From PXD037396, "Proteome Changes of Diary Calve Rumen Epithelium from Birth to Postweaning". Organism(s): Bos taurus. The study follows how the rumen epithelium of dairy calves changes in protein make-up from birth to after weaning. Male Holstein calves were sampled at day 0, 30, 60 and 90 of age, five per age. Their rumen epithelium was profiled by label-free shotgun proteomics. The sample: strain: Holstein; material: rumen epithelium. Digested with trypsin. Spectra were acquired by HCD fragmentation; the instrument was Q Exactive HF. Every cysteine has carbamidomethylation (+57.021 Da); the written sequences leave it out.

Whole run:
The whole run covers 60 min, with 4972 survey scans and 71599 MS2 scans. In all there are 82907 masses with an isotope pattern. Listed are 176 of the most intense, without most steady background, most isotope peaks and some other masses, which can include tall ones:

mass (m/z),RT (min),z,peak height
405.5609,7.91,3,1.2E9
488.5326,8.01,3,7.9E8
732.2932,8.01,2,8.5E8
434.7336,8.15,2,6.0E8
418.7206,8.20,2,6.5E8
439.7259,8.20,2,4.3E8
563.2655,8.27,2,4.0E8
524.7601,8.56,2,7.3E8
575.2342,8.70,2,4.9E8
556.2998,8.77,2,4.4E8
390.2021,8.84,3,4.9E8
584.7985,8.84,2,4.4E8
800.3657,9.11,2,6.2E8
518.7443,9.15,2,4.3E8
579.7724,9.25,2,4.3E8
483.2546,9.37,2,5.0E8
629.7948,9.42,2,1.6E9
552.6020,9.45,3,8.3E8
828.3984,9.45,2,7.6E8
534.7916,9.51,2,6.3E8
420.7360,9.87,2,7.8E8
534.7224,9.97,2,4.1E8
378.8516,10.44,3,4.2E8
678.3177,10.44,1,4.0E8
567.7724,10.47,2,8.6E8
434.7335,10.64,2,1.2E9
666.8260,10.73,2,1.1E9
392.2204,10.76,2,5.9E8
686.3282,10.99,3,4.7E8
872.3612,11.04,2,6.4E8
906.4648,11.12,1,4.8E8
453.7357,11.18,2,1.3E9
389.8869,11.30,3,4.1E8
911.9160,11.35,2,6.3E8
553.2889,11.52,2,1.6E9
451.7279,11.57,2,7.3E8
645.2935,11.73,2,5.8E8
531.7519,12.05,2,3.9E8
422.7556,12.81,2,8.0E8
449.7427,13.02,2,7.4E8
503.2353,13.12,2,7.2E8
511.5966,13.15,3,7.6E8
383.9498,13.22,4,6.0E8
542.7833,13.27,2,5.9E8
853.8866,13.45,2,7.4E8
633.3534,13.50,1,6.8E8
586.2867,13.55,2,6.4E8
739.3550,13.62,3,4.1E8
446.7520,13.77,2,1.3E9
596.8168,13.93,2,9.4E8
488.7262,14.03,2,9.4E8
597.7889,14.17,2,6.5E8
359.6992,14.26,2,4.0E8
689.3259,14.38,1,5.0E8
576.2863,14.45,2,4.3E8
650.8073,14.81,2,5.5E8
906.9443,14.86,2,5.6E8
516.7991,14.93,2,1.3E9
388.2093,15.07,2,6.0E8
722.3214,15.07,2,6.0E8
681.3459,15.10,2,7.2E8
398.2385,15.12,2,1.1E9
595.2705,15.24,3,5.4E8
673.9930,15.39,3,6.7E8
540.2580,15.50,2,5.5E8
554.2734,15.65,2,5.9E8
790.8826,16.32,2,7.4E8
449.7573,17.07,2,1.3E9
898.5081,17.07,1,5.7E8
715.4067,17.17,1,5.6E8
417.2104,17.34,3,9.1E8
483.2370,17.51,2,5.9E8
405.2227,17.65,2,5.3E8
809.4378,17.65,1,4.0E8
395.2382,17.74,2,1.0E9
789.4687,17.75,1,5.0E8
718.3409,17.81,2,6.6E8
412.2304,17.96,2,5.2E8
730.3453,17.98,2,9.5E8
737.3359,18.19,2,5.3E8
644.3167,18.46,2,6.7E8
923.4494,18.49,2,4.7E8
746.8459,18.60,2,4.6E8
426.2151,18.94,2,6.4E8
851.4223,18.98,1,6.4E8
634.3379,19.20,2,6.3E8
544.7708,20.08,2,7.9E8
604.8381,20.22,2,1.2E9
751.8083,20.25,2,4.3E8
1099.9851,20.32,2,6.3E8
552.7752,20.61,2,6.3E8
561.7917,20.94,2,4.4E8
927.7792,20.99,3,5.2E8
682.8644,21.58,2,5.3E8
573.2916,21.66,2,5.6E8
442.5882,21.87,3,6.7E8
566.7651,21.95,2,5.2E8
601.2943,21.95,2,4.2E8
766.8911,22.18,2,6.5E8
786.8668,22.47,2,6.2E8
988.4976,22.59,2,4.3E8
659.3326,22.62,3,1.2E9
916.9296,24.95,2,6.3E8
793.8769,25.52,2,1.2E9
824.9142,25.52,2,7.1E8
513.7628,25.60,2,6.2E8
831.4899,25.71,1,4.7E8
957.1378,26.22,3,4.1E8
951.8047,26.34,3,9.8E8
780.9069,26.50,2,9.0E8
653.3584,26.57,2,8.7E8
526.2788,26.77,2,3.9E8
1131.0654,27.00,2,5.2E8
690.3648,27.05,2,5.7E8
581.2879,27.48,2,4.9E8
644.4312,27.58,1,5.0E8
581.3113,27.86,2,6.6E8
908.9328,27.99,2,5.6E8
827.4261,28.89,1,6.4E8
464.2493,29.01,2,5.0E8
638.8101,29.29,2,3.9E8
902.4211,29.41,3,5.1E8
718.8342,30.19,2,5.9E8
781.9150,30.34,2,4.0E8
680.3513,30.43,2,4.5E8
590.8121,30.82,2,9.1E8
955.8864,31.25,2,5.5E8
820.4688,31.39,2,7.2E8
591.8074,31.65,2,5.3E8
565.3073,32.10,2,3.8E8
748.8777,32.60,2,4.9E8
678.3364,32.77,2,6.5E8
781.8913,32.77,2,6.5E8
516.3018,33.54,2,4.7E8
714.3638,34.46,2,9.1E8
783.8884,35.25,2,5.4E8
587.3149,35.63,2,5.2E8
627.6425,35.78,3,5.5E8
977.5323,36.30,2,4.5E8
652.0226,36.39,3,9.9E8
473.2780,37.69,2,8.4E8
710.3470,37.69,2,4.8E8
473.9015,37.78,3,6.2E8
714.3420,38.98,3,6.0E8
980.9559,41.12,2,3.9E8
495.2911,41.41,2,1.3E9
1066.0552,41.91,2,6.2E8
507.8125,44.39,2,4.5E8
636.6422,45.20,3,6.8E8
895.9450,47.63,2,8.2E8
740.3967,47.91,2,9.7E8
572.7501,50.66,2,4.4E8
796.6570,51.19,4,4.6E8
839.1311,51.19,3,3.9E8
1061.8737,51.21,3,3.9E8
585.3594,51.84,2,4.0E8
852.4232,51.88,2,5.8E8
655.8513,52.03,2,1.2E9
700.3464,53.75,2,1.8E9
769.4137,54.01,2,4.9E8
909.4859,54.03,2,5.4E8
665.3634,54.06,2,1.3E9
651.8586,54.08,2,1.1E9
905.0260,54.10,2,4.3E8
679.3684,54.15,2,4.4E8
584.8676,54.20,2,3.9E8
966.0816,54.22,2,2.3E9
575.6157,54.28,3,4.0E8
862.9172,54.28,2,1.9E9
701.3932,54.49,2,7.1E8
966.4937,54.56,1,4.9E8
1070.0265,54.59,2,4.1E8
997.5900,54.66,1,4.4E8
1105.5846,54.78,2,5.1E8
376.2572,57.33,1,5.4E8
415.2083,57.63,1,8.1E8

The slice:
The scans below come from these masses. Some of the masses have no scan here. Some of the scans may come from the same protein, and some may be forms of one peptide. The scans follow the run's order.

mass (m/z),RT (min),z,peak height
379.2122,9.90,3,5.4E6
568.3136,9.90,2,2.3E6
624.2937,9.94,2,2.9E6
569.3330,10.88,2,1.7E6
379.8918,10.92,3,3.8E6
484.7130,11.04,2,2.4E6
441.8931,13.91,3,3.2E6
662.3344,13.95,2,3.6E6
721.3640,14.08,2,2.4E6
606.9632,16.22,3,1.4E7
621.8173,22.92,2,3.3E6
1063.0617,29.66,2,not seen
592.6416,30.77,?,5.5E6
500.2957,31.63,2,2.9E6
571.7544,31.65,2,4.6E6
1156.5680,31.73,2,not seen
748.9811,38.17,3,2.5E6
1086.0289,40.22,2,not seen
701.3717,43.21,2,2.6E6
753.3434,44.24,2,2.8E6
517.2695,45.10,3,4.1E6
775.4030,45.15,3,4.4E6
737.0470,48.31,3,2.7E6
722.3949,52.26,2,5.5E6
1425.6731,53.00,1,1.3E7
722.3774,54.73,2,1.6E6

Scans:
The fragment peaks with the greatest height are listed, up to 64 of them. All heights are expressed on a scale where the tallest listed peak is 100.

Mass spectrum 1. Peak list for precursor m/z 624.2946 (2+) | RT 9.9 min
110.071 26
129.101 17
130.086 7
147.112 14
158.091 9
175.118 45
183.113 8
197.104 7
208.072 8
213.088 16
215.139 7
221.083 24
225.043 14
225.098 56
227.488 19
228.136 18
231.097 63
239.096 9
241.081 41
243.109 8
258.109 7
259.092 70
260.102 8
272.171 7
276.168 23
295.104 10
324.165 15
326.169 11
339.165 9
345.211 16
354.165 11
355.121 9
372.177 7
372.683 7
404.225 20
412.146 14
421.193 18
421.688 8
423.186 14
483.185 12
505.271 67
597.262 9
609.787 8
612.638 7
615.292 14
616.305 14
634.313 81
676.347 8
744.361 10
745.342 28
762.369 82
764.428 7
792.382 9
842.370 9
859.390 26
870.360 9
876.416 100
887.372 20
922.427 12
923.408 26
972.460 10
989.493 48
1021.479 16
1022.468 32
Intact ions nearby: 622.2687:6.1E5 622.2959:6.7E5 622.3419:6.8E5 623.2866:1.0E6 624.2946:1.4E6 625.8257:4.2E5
Peptide: EELNQETQTR (secure, 99%)
Source protein: Envoplakin (EVPL, E1B9N6)
Peak assignments:
mz,ion
158.09,y1-NH3
175.12,y1
228.14,int(LN)
231.10,a2
241.08,b2-H2O
243.11,int(NQ)
258.11,int(QE)
259.09,b2
276.17,y2
354.17,b3-H2O
372.18,b3
372.68,y6-H2O++
404.23,y3
505.27,y4
615.29,p-H2O++
616.31,y5-H2O
634.31,y5
744.36,y6-H2O
745.34,y6-NH3
762.37,y6
859.39,y7-NH3
876.42,y7
972.46,y8-NH3
989.49,y8

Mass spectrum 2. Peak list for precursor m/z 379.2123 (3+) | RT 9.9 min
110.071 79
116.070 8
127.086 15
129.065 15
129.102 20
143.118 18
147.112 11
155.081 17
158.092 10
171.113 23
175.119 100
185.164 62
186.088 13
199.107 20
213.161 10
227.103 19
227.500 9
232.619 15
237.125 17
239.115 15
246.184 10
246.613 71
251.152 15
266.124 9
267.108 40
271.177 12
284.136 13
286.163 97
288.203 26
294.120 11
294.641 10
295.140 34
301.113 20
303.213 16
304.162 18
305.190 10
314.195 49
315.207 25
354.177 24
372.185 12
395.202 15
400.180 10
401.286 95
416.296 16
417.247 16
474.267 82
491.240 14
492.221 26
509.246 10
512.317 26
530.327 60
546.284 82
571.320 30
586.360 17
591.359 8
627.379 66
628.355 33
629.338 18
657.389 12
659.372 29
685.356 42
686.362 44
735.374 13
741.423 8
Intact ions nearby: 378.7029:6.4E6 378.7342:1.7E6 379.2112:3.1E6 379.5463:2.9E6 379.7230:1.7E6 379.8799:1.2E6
Peptide: HEKNPELLR (secure, 99%)
Source protein: Envoplakin (EVPL, E1B9N6)
Peak assignments:
mz,ion
110.07,imm(H)
158.09,y1-NH3
175.12,y1
199.11,int(PE-CO)
227.10,int(PE)
239.12,a2
246.61,b4-NH3++
267.11,b2
271.18,y2-NH3
288.20,y2
295.14,b5-NH3++
305.19,y5-H2O++
314.20,y5++
354.18,int(EKN-H2O)
372.19,int(EKN)
395.20,b3
401.29,y3
491.24,b4-H2O
492.22,b4-NH3
509.25,b4
512.32,y4-H2O
530.33,y4
627.38,y5
741.42,y6

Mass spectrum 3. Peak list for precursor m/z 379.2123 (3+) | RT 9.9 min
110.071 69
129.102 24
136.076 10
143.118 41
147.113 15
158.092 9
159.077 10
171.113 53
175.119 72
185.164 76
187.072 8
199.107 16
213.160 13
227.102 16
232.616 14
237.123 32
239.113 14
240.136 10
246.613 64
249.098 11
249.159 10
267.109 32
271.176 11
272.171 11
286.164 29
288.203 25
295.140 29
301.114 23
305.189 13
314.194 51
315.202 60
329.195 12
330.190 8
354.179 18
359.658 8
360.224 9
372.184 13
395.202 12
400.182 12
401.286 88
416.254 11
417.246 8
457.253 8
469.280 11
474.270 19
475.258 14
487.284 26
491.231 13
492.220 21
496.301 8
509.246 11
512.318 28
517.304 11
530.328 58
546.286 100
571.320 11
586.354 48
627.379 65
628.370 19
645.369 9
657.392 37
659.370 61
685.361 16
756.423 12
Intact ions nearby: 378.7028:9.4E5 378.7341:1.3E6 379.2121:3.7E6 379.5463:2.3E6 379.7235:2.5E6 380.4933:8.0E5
Same precursor as scan 2 and at about the same time. The peaks in common include that scan's b3, b4, y1, y2, y3, y4, y5 and y5++.
Peptide: HEKNPELLR (secure, 99%)
Source protein: Envoplakin (EVPL, E1B9N6)
Peak assignments:
mz,ion
110.07,imm(H)
158.09,y1-NH3
175.12,y1
199.11,int(PE-CO)
227.10,int(PE)
239.11,a2
246.61,b4-NH3++
249.10,b2-H2O
267.11,b2
271.18,y2-NH3
288.20,y2
295.14,b5-NH3++
305.19,y5-H2O++
314.19,y5++
354.18,int(EKN-H2O)
359.66,b6-NH3++
372.18,int(EKN)
395.20,b3
401.29,y3
491.23,b4-H2O
492.22,b4-NH3
509.25,b4
512.32,y4-H2O
530.33,y4
627.38,y5
Probable co-eluting peptide: VAVATPAK/2 at m/z 378.73, with y1 147.11, b2 171.11, y3 315.20, y5 487.28, y6 586.35, y7 657.39

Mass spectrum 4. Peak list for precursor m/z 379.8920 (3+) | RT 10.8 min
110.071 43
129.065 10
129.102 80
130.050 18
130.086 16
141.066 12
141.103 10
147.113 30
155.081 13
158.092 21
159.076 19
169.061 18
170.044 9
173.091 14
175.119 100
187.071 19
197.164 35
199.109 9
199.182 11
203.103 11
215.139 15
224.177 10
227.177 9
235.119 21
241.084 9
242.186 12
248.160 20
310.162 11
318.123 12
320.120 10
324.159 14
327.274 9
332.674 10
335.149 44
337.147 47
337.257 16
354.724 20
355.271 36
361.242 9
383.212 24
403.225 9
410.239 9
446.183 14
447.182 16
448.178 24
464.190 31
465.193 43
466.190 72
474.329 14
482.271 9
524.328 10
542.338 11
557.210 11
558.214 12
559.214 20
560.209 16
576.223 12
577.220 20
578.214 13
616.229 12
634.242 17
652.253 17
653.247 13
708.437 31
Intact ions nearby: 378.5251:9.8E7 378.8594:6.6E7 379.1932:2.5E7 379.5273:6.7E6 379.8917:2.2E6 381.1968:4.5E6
Peptide: KATEPHLLTK (secure, 99%)
Source protein: Envoplakin (EVPL, E1B9N6)
Peak assignments:
mz,ion
110.07,imm(H)
129.10,y1-H2O
130.09,y1-NH3
147.11,y1
248.16,y2
324.16,b6-NH3++
332.67,b6++
354.72,y6++
361.24,y3
410.24,y7-H2O++
474.33,y4
708.44,y6

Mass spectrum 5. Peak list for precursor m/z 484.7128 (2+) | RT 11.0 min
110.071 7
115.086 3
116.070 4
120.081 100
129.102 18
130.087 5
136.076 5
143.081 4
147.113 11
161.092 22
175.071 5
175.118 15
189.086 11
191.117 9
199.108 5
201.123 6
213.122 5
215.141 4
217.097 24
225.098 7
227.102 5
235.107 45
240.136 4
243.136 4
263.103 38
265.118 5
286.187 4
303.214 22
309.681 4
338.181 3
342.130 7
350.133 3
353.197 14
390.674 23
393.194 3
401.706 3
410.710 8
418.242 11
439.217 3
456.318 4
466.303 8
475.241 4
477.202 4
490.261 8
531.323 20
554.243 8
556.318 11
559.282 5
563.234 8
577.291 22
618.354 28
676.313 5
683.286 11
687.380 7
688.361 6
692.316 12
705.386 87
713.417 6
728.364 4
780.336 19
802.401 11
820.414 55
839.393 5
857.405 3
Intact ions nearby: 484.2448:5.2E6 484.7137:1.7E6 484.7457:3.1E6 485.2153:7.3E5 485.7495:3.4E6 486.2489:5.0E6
Peptide: TSPEDYEK (probable, 90%)
Source protein: NmrA-like family domain-containing protein 1 (NMRAL1, Q0VCN1)
Peak assignments:
mz,ion
129.10,y1-H2O
130.09,y1-NH3
136.08,imm(Y)
147.11,y1
161.09,a2
189.09,b2
390.67,y6++
439.22,y3
554.24,y4
683.29,y5
780.34,y6
Probable co-eluting peptide: FDSSLDRK/2 at m/z 484.25, with b2 263.10, y2 303.21, b3 350.13, y3 418.24, y4 531.32, y5 618.35, y6 705.39, y7 820.41

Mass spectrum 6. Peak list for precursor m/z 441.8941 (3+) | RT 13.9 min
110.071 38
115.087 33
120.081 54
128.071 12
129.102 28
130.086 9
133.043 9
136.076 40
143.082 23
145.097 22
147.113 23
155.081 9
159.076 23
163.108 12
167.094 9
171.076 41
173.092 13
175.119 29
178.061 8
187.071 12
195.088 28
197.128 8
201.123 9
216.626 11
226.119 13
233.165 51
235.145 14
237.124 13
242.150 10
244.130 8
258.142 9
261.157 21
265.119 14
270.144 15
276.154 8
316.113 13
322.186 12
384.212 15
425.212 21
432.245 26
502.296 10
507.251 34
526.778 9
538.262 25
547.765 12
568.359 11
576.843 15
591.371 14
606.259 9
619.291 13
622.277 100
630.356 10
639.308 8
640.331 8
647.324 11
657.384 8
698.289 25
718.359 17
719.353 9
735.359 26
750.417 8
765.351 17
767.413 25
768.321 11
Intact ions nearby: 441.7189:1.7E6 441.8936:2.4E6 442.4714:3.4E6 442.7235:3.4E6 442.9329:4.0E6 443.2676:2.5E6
Peptide: AAEDAVHQLQNK (secure, 99%)
Source protein: Envoplakin (EVPL, E1B9N6)
Peak assignments:
mz,ion
110.07,imm(H)
115.09,a2
129.10,y1-H2O
130.09,y1-NH3
143.08,b2
147.11,y1
244.13,a3
261.16,y2
384.21,y6++
502.30,y4
526.78,y9++
630.36,y5
767.41,y6

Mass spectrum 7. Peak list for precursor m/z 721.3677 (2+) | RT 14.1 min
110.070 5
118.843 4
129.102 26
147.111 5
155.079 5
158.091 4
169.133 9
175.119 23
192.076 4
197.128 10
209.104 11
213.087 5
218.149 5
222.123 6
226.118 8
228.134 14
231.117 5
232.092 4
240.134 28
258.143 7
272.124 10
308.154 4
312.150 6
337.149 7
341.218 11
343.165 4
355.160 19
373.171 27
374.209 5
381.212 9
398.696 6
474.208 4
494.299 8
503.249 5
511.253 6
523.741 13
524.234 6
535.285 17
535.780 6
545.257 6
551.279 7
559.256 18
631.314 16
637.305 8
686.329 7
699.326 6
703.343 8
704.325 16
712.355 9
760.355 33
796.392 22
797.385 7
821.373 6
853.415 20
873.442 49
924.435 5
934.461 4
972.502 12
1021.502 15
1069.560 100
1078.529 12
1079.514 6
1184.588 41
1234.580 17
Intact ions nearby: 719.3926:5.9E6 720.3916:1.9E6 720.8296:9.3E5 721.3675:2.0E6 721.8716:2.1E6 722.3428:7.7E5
Peptide: EKDPVLEQEAQR (secure, 99%)
Source protein: Envoplakin (EVPL, E1B9N6)
Peak assignments:
mz,ion
158.09,y1-NH3
169.13,int(PV-CO)
175.12,y1
197.13,int(PV)
213.09,int(DP)
240.13,b2-H2O
258.14,b2
355.16,b3-H2O
373.17,b3
374.21,y3
503.25,y4
535.29,y9++
551.28,b5-H2O
631.31,y5
712.36,p-H2O++
760.36,y6
873.44,y7
972.50,y8
1069.56,y9
1184.59,y10

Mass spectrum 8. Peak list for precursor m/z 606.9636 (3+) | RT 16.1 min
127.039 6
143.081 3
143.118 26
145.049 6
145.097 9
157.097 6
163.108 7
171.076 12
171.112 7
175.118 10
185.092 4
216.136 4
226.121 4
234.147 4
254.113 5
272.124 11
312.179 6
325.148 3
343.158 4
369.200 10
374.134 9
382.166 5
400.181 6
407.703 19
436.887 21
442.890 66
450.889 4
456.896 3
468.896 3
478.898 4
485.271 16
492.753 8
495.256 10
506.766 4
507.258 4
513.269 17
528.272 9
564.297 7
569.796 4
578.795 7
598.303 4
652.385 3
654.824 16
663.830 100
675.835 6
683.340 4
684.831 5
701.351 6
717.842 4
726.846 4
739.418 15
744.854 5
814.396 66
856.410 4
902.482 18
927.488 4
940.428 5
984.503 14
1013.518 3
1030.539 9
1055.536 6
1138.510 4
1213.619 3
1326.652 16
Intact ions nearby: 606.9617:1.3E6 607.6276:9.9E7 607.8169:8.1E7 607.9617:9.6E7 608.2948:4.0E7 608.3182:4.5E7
Peptide: no peptide assigned

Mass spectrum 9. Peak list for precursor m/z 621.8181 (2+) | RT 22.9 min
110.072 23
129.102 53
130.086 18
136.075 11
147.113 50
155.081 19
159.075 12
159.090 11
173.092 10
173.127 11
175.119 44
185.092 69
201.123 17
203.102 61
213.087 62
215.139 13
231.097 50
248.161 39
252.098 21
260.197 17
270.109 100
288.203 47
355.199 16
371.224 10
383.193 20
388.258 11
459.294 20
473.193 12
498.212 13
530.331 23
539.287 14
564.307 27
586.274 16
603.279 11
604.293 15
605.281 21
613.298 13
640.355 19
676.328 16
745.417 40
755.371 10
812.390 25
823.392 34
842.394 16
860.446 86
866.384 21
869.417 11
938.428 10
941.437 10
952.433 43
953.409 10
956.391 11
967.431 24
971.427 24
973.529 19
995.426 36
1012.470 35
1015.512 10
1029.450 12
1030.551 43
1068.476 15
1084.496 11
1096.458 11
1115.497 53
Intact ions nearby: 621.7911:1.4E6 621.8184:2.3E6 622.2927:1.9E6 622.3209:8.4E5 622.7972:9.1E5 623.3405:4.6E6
Peptide: DPGLDSQAAQLK (secure, 99%)
Source protein: Envoplakin (EVPL, E1B9N6)
Peak assignments:
mz,ion
129.10,y1-H2O
130.09,y1-NH3
147.11,y1
185.09,a2
213.09,b2
252.10,b3-H2O
260.20,y2
270.11,b3
355.20,a4
371.22,y3-NH3
383.19,b4
388.26,y3
459.29,y4
498.21,b5
530.33,y5
564.31,y11++
613.30,p-NH3++
745.42,y7
860.45,y8
973.53,y9
1030.55,y10
Probable co-eluting peptide: TEAESWYQTK/2 at m/z 621.79, with b2 231.10, y2 248.16, y6 812.39, y7 941.44, y8 1012.47, b9 1096.46

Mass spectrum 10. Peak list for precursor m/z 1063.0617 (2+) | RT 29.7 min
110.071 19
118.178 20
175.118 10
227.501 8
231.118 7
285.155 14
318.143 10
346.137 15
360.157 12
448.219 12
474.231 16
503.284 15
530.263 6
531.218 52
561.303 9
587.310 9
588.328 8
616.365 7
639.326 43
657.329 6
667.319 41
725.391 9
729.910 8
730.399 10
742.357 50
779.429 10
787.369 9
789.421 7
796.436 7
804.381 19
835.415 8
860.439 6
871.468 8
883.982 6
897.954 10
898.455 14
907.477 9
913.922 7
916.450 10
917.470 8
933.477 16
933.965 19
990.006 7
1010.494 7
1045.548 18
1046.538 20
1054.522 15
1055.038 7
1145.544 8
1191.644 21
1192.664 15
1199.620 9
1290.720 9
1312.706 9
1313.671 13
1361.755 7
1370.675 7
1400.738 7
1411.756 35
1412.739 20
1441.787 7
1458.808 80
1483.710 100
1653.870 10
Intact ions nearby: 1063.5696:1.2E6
Peptide: MVELGHPAVGPIQAHQEALK (secure, 99%)
Source protein: Envoplakin (EVPL, E1B9N6)
Peak assignments:
mz,ion
110.07,imm(H)
231.12,b2
360.16,b3
530.26,b5
588.33,y5
639.33,a6
667.32,b6
725.39,y6
729.91,y14++
789.42,y15-H2O++
796.44,y7
835.42,b8
897.95,b17++
898.46,b17++ isotope
907.48,y8-NH3
933.48,b18++
990.01,b19++
1191.64,y11
1290.72,y12
1361.76,y13
1400.74,b14
1441.79,y14-NH3
1458.81,y14

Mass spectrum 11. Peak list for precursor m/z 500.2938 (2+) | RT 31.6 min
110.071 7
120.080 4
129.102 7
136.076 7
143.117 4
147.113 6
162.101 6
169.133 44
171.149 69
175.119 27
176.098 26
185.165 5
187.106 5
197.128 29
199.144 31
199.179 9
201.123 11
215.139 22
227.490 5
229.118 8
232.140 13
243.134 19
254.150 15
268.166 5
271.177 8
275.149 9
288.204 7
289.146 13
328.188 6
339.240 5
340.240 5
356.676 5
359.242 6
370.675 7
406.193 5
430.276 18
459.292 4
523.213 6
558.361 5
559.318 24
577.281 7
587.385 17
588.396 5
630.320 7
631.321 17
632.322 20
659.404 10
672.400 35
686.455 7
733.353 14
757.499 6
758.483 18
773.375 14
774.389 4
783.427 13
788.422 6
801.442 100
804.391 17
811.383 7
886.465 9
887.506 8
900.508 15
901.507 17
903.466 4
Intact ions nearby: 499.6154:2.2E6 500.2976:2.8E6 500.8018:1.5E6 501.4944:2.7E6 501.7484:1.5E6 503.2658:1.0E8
Peptide: VVELEAAIR (secure, 99%)
Source protein: Envoplakin (EVPL, E1B9N6)
Peak assignments:
mz,ion
171.15,a2
175.12,y1
199.14,b2
201.12,int(VE-CO)
215.14,int(EL-CO)
229.12,int(VE)
243.13,int(EL)
271.18,y2-NH3
288.20,y2
328.19,b3
359.24,y3
430.28,y4
559.32,y5
672.40,y6
783.43,y7-H2O
801.44,y7
900.51,y8
901.51,y8 isotope

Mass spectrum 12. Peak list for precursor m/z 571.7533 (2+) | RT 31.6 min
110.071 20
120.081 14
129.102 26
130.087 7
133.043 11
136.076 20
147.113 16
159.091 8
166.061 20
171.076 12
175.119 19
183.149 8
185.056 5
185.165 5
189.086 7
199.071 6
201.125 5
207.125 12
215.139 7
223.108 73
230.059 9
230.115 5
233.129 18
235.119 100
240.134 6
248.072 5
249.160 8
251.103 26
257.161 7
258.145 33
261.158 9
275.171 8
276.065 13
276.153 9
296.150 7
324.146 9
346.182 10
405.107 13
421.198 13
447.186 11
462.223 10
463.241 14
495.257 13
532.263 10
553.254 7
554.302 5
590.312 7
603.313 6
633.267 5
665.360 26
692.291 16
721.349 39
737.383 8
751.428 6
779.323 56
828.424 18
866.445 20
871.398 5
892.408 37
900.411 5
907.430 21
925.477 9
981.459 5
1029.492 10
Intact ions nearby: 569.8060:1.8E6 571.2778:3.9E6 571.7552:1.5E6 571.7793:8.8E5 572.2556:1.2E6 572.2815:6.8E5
Peptide: SYLSCWGNR (secure, 99%)
Source protein: Beta-defensin 10 (DEFB10, P46168)
Peak assignments:
mz,ion
133.04,imm(C(cam))
136.08,imm(Y)
159.09,imm(W)
175.12,y1
223.11,a2
251.10,b2
346.18,y3
532.26,y4
692.29,y5
779.32,y6
892.41,y7

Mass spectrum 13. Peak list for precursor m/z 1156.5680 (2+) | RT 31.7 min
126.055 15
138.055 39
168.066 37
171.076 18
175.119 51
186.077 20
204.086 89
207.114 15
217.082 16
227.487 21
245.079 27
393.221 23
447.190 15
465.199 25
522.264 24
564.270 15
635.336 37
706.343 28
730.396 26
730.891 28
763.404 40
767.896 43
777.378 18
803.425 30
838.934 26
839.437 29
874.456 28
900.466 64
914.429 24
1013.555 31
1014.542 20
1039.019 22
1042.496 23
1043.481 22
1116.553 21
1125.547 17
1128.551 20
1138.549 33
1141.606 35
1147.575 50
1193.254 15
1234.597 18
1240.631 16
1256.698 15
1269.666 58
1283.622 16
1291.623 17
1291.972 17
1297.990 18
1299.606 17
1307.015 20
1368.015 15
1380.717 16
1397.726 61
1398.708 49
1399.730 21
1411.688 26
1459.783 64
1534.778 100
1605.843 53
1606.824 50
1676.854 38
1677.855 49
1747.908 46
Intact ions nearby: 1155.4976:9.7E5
Peptide: AYTEVAAAHQQQLHQLEFAR as its M+1 isotope (probable, 90%)
Source protein: Envoplakin (EVPL, E1B9N6)
Peak assignments:
mz,ion
175.12,y1
207.11,a2
393.22,y3
447.19,b4-H2O
465.20,b4
522.26,y4
564.27,b5
635.34,y10++
706.34,b7
763.40,y6
767.90,y12++
777.38,b8
803.43,y13++
838.93,y14++
839.44,y14++ isotope
874.46,y15++
900.47,y7
914.43,b9
1013.56,y8
1039.02,y18++
1042.50,b10
1141.61,y9
1147.58,p-NH3++
1269.67,y10
1380.72,y11-NH3
1397.73,y11
1411.69,b13
1534.78,y12
1605.84,y13
1676.85,y14
1677.86,y14 isotope
1747.91,y15

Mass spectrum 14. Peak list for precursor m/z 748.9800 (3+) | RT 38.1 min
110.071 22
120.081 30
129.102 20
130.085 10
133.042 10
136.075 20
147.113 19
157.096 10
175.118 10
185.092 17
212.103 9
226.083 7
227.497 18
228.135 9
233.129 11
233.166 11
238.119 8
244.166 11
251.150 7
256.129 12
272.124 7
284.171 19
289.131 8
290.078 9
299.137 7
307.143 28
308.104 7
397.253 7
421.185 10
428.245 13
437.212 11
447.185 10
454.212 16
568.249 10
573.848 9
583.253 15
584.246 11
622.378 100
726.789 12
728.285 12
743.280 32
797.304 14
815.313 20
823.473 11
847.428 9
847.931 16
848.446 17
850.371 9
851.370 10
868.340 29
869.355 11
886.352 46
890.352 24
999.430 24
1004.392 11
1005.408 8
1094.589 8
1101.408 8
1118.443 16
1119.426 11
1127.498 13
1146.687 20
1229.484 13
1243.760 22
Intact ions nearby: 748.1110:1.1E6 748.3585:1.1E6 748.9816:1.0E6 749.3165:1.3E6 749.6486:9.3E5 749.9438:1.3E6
Peptide: AVEHMCSALQNNFCEFCK (secure, 99%)
Source protein: Envoplakin (EVPL, E1B9N6)
Peak assignments:
mz,ion
110.07,imm(H)
120.08,imm(F)
129.10,y1-H2O
130.09,y1-NH3
133.04,imm(C(cam))
147.11,y1
289.13,y2-H2O
290.08,int(CE)
307.14,y2
308.10,int(FC)
437.21,b4
454.21,y3
568.25,b5
583.25,y4
728.29,b6
743.28,y5
797.30,b7-H2O
815.31,b7
868.34,b8-H2O
886.35,b8
890.35,y6
999.43,b9
1004.39,y7
1101.41,y8-NH3
1118.44,y8
1127.50,b10
1229.48,y9-NH3

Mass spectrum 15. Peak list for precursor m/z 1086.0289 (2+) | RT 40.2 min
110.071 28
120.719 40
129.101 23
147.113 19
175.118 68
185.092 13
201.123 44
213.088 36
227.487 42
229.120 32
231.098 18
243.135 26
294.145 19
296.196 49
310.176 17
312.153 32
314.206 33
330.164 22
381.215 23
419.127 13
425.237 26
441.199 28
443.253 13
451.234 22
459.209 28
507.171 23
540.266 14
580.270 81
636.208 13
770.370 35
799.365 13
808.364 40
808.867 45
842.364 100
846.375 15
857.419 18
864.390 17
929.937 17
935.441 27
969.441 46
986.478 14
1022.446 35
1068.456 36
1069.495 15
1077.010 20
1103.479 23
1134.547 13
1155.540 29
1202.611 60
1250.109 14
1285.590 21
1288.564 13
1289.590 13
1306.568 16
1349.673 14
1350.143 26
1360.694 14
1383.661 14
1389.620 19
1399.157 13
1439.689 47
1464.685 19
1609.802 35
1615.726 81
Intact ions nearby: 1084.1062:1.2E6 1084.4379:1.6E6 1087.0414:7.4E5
Peptide: ISILEPETGKDMSPYEAYK (secure, 98%)
Source protein: Envoplakin (EVPL, E1B9N6)
Peak assignments:
mz,ion
129.10,y1-H2O
147.11,y1
201.12,b2
296.20,b3-H2O
310.18,y2
314.21,b3
381.22,y3
443.25,int(SILE)
770.37,y6
799.37,y14-H2O++
808.36,y14++
808.87,y14++ isotope
857.42,y7
864.39,y15-NH3++
1077.01,p-H2O++
1103.48,y9
1288.56,y11
1383.66,b13-H2O
1389.62,y12
1615.73,y14

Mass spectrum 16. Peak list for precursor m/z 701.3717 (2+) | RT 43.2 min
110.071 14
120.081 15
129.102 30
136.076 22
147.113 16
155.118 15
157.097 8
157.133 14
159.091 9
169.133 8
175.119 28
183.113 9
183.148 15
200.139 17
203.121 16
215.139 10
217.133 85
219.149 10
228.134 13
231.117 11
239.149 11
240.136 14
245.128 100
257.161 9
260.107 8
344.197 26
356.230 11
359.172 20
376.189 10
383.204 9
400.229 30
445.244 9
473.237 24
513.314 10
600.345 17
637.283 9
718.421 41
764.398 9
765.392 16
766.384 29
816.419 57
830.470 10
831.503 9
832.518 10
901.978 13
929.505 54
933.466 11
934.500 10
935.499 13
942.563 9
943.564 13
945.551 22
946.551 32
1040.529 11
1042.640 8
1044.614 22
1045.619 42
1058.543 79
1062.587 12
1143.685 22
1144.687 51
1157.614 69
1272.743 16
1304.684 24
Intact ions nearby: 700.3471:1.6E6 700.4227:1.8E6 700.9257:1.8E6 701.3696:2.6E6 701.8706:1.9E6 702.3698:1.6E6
Peptide: PFVELDTSLPAGR (secure, 99%)
Source protein: D-dopachrome decarboxylase (DDT, A5PK65)
Peak assignments:
mz,ion
120.08,imm(F)
175.12,y1
217.13,a2
245.13,b2
344.20,b3
376.19,int(FVE)
383.20,y4-NH3
400.23,y4
445.24,a4
473.24,b4
513.31,y5
600.35,y6
816.42,y8
929.51,y9
1040.53,y10-H2O
1058.54,y10
1157.61,y11
1304.68,y12
Probable co-eluting peptide: KQVVNIPSFIVR/2 at m/z 700.42, with b2 257.16, b3 356.23, y6 718.42, y7 831.50, y8 945.55, y9 1044.61, y10 1143.69

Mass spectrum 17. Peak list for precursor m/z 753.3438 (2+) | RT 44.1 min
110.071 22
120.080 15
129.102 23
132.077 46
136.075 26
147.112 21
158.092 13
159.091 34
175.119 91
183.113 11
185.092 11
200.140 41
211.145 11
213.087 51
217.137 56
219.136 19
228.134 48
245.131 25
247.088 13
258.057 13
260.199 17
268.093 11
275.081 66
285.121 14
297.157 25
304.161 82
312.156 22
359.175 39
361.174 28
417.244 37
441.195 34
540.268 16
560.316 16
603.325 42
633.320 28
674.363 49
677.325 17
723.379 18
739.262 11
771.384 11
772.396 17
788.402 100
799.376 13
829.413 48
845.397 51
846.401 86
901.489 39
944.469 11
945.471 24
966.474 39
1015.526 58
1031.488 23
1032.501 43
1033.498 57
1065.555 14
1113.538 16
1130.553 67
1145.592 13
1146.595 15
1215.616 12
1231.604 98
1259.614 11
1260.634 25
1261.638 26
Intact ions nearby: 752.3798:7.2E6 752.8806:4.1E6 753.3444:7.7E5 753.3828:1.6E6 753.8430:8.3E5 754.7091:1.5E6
Peptide: NCTDNLNAWLER (secure, 99%)
Source protein: Envoplakin (EVPL, E1B9N6)
Peak assignments:
mz,ion
158.09,y1-NH3
159.09,imm(W)
175.12,y1
247.09,a2
258.06,b2-NH3
275.08,b2
304.16,y2
417.24,y3
603.33,y4
674.36,y5
771.38,y6-NH3
788.40,y6
901.49,y7
1015.53,y8
1113.54,y9-NH3
1130.55,y9
1231.60,y10
Probable co-eluting peptide: MINLSVPDTIDER/2 at m/z 751.88, with b2 245.13, b3 359.18, y5 633.32, y7 845.40, y8 944.47

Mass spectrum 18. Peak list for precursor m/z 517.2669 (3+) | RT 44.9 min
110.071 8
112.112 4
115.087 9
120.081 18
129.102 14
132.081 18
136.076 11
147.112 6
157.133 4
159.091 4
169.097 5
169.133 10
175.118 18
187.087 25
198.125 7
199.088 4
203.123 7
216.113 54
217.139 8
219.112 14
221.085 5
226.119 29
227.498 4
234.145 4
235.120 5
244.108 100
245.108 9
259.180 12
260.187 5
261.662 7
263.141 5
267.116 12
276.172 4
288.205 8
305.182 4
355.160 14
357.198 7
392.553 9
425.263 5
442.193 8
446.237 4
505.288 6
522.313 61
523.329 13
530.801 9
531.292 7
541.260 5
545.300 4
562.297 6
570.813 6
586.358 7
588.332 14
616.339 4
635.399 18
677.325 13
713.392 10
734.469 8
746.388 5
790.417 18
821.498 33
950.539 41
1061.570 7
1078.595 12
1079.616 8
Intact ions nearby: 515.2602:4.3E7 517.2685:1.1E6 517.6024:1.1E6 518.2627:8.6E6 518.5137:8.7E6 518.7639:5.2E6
Peptide: GWMPQESVLPHLR (secure, 99%)
Source protein: Envoplakin (EVPL, E1B9N6)
Peak assignments:
mz,ion
110.07,imm(H)
159.09,imm(W)
175.12,y1
198.13,int(PQ-CO)
216.11,a2
226.12,int(PQ)
235.12,int(PH)
244.11,b2
261.66,y4++
288.21,y2
355.16,int(PQE)
392.55,y10+++
425.26,y3
442.19,int(PQES)
505.29,y4-NH3
522.31,y4
530.80,y9-H2O++
531.29,y9-NH3++
541.26,int(PQESV)
588.33,y10++
635.40,y5
734.47,y6
821.50,y7
950.54,y8
1061.57,y9-NH3
1078.60,y9

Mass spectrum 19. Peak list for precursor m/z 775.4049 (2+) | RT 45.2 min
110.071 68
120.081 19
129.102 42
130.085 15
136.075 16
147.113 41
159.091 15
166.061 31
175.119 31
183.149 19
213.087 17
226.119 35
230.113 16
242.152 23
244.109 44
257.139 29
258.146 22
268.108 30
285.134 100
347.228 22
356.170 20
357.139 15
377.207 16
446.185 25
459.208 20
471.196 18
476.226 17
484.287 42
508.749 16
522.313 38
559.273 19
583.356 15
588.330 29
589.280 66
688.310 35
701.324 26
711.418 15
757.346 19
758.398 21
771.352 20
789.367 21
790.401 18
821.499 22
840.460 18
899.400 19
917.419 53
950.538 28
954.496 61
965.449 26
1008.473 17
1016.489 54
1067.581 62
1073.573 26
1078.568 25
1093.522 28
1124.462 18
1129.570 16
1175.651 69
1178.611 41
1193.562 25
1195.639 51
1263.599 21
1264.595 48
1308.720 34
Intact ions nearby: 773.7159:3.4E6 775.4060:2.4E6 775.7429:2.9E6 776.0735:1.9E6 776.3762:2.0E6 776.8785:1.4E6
Same neutral mass as scan 18, in a different charge state and at about the same time. Recurring here: that scan's b2, y1, y4, y7, y8 and y10++.
Peptide: GWMPQESVLPHLR (secure, 99%)
Source protein: Envoplakin (EVPL, E1B9N6)
Peak assignments:
mz,ion
110.07,imm(H)
159.09,imm(W)
175.12,y1
244.11,b2
357.14,b3-H2O
522.31,y4
588.33,y10++
821.50,y7
950.54,y8
1175.65,y10
Probable co-eluting peptide: SDKDLETQVIQLNEQVHSLK/3 at m/z 775.41, with y1 147.11, y3 347.23, b4 446.19, y4 484.29, b5 559.27, y5 583.36, b6 688.31, y6 711.42, b7 789.37, y7 840.46, b8 917.42, y8 954.50, b9 1016.49, y9 1067.58, b10 1129.57, y10 1195.64, y11 1308.72

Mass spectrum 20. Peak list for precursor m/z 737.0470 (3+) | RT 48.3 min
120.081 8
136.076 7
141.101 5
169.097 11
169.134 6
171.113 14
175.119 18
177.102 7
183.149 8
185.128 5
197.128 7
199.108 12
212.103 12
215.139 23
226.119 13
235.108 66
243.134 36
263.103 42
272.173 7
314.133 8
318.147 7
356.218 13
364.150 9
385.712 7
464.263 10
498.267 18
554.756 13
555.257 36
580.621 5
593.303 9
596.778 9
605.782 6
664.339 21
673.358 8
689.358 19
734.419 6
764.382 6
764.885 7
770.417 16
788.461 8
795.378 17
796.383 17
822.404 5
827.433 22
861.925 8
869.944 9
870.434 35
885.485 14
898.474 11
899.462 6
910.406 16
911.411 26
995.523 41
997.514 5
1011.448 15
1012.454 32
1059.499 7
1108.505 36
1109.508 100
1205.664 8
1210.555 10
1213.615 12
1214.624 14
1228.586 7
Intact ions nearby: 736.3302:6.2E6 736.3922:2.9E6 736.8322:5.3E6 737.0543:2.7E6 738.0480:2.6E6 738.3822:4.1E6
Peptide: GFESALAQEAPIPAGPGALQER (probable, 90%)
Source protein: Envoplakin (EVPL, E1B9N6)
Peak assignments:
mz,ion
120.08,imm(F)
175.12,y1
177.10,a2
385.71,y7++
498.27,y10++
673.36,y6
770.42,y7
827.43,y8
898.47,y9
995.52,y10
1205.66,y12
Probable co-eluting peptide: DFTPTDMAEFAAR/2 at m/z 736.33, with b2 263.10, b3 364.15, y4 464.26, y5 593.30, y6 664.34, y7 795.38, y8 910.41, y10 1108.51

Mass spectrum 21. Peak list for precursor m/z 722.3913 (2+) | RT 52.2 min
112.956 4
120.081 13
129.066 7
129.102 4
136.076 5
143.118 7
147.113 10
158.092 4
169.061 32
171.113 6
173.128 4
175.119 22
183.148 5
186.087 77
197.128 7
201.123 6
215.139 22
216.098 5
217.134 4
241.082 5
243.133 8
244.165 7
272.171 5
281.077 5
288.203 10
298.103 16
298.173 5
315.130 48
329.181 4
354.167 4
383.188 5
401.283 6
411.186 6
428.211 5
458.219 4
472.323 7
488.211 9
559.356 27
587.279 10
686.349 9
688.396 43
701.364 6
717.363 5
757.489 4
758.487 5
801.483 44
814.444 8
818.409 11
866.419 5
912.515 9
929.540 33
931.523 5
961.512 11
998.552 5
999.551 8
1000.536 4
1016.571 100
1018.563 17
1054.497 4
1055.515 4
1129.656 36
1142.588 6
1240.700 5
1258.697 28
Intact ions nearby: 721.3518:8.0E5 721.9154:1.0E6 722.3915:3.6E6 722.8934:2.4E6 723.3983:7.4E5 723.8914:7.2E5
Peptide: GQELSQLESAILR (secure, 99%)
Source protein: Envoplakin (EVPL, E1B9N6)
Peak assignments:
mz,ion
158.09,a2
169.06,b2-NH3
173.13,int(LS-CO)
175.12,y1
186.09,b2
201.12,int(LS)
215.14,int(EL-CO)
216.10,int(SQ)
243.13,int(EL)
288.20,y2
298.10,b3-NH3
315.13,b3
329.18,int(LSQ)
401.28,y3
411.19,b4-NH3
428.21,b4
472.32,y4
559.36,y5
688.40,y6
801.48,y7
912.52,y8-NH3
929.54,y8
998.55,y9-H2O
999.55,y9-NH3
1016.57,y9
1129.66,y10
1258.70,y11

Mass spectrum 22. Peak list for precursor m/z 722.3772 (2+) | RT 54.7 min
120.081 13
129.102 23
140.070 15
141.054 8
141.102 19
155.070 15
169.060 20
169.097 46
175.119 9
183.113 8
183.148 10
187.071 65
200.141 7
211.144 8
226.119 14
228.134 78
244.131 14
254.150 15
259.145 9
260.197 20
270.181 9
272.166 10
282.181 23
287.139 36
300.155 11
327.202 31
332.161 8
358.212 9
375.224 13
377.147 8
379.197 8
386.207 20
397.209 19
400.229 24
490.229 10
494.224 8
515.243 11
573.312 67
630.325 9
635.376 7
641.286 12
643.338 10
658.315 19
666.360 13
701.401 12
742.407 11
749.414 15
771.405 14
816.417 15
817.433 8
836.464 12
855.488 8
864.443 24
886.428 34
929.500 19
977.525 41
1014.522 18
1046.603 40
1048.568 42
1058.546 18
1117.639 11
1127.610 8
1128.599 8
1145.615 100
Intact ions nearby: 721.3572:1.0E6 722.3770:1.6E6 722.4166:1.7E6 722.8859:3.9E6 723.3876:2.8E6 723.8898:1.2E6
Relative to scan 16, the neutral mass is about 42.01 Da heavier. Recurring here: that scan's y1, y4, y8, y9 and y10. Shifted by that mass: that scan's b2 to 287.14, b3 to 386.21, b4 to 515.24.
Peptide: (+42.01)-PFVELDTSLPAGR (secure, 99%)
Source protein: D-dopachrome decarboxylase (DDT, A5PK65)
Peak assignments:
mz,ion
120.08,imm(F)
140.07,b1
175.12,y1
259.15,a2
287.14,b2
358.21,a3
386.21,b3
400.23,y4
515.24,b4
701.40,y7
816.42,y8
929.50,y9
1058.55,y10

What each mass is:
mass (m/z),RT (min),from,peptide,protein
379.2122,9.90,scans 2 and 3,HEKNPELLR,EVPL
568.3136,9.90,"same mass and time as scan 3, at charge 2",HEKNPELLR,EVPL
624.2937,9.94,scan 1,EELNQETQTR,EVPL
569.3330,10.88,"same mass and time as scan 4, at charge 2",KATEPHLLTK,EVPL
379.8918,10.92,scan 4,KATEPHLLTK,EVPL
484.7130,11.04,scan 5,TSPEDYEK,NMRAL1
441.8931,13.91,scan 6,AAEDAVHQLQNK,EVPL
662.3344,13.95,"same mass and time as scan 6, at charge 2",AAEDAVHQLQNK,EVPL
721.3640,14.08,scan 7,EKDPVLEQEAQR,EVPL
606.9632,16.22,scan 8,not assigned,-
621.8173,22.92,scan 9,DPGLDSQAAQLK,EVPL
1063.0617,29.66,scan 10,MVELGHPAVGPIQAHQEALK,EVPL
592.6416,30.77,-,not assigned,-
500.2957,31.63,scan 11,VVELEAAIR,EVPL
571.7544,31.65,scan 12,SYLSCWGNR,DEFB10
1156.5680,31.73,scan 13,AYTEVAAAHQQQLHQLEFAR as its M+1 isotope,EVPL
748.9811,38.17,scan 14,AVEHMCSALQNNFCEFCK,EVPL
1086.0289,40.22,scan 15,ISILEPETGKDMSPYEAYK,EVPL
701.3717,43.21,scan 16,PFVELDTSLPAGR,DDT
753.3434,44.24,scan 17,NCTDNLNAWLER,EVPL
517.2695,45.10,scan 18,GWMPQESVLPHLR,EVPL
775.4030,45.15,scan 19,GWMPQESVLPHLR,EVPL
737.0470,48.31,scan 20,GFESALAQEAPIPAGPGALQER,EVPL
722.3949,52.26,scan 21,GQELSQLESAILR,EVPL
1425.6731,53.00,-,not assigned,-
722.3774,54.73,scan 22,(+42.01)-PFVELDTSLPAGR,DDT

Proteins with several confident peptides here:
- Scans 1, 2, 3, 4, 6, 7, 9, 10, 11, 13, 14, 15, 17, 18, 19, 20 and 21: 15 peptides of Envoplakin (EVPL, E1B9N6). These scans cover residues 293-312, 644-665, 692-709, 751-762, 857-876, 1002-1011, 1019-1030, 1114-1122, 1254-1262, 1315-1326, 1340-1351, 1619-1631, 1653-1662, 1670-1688 and 1908-1920 of its 2017 residues.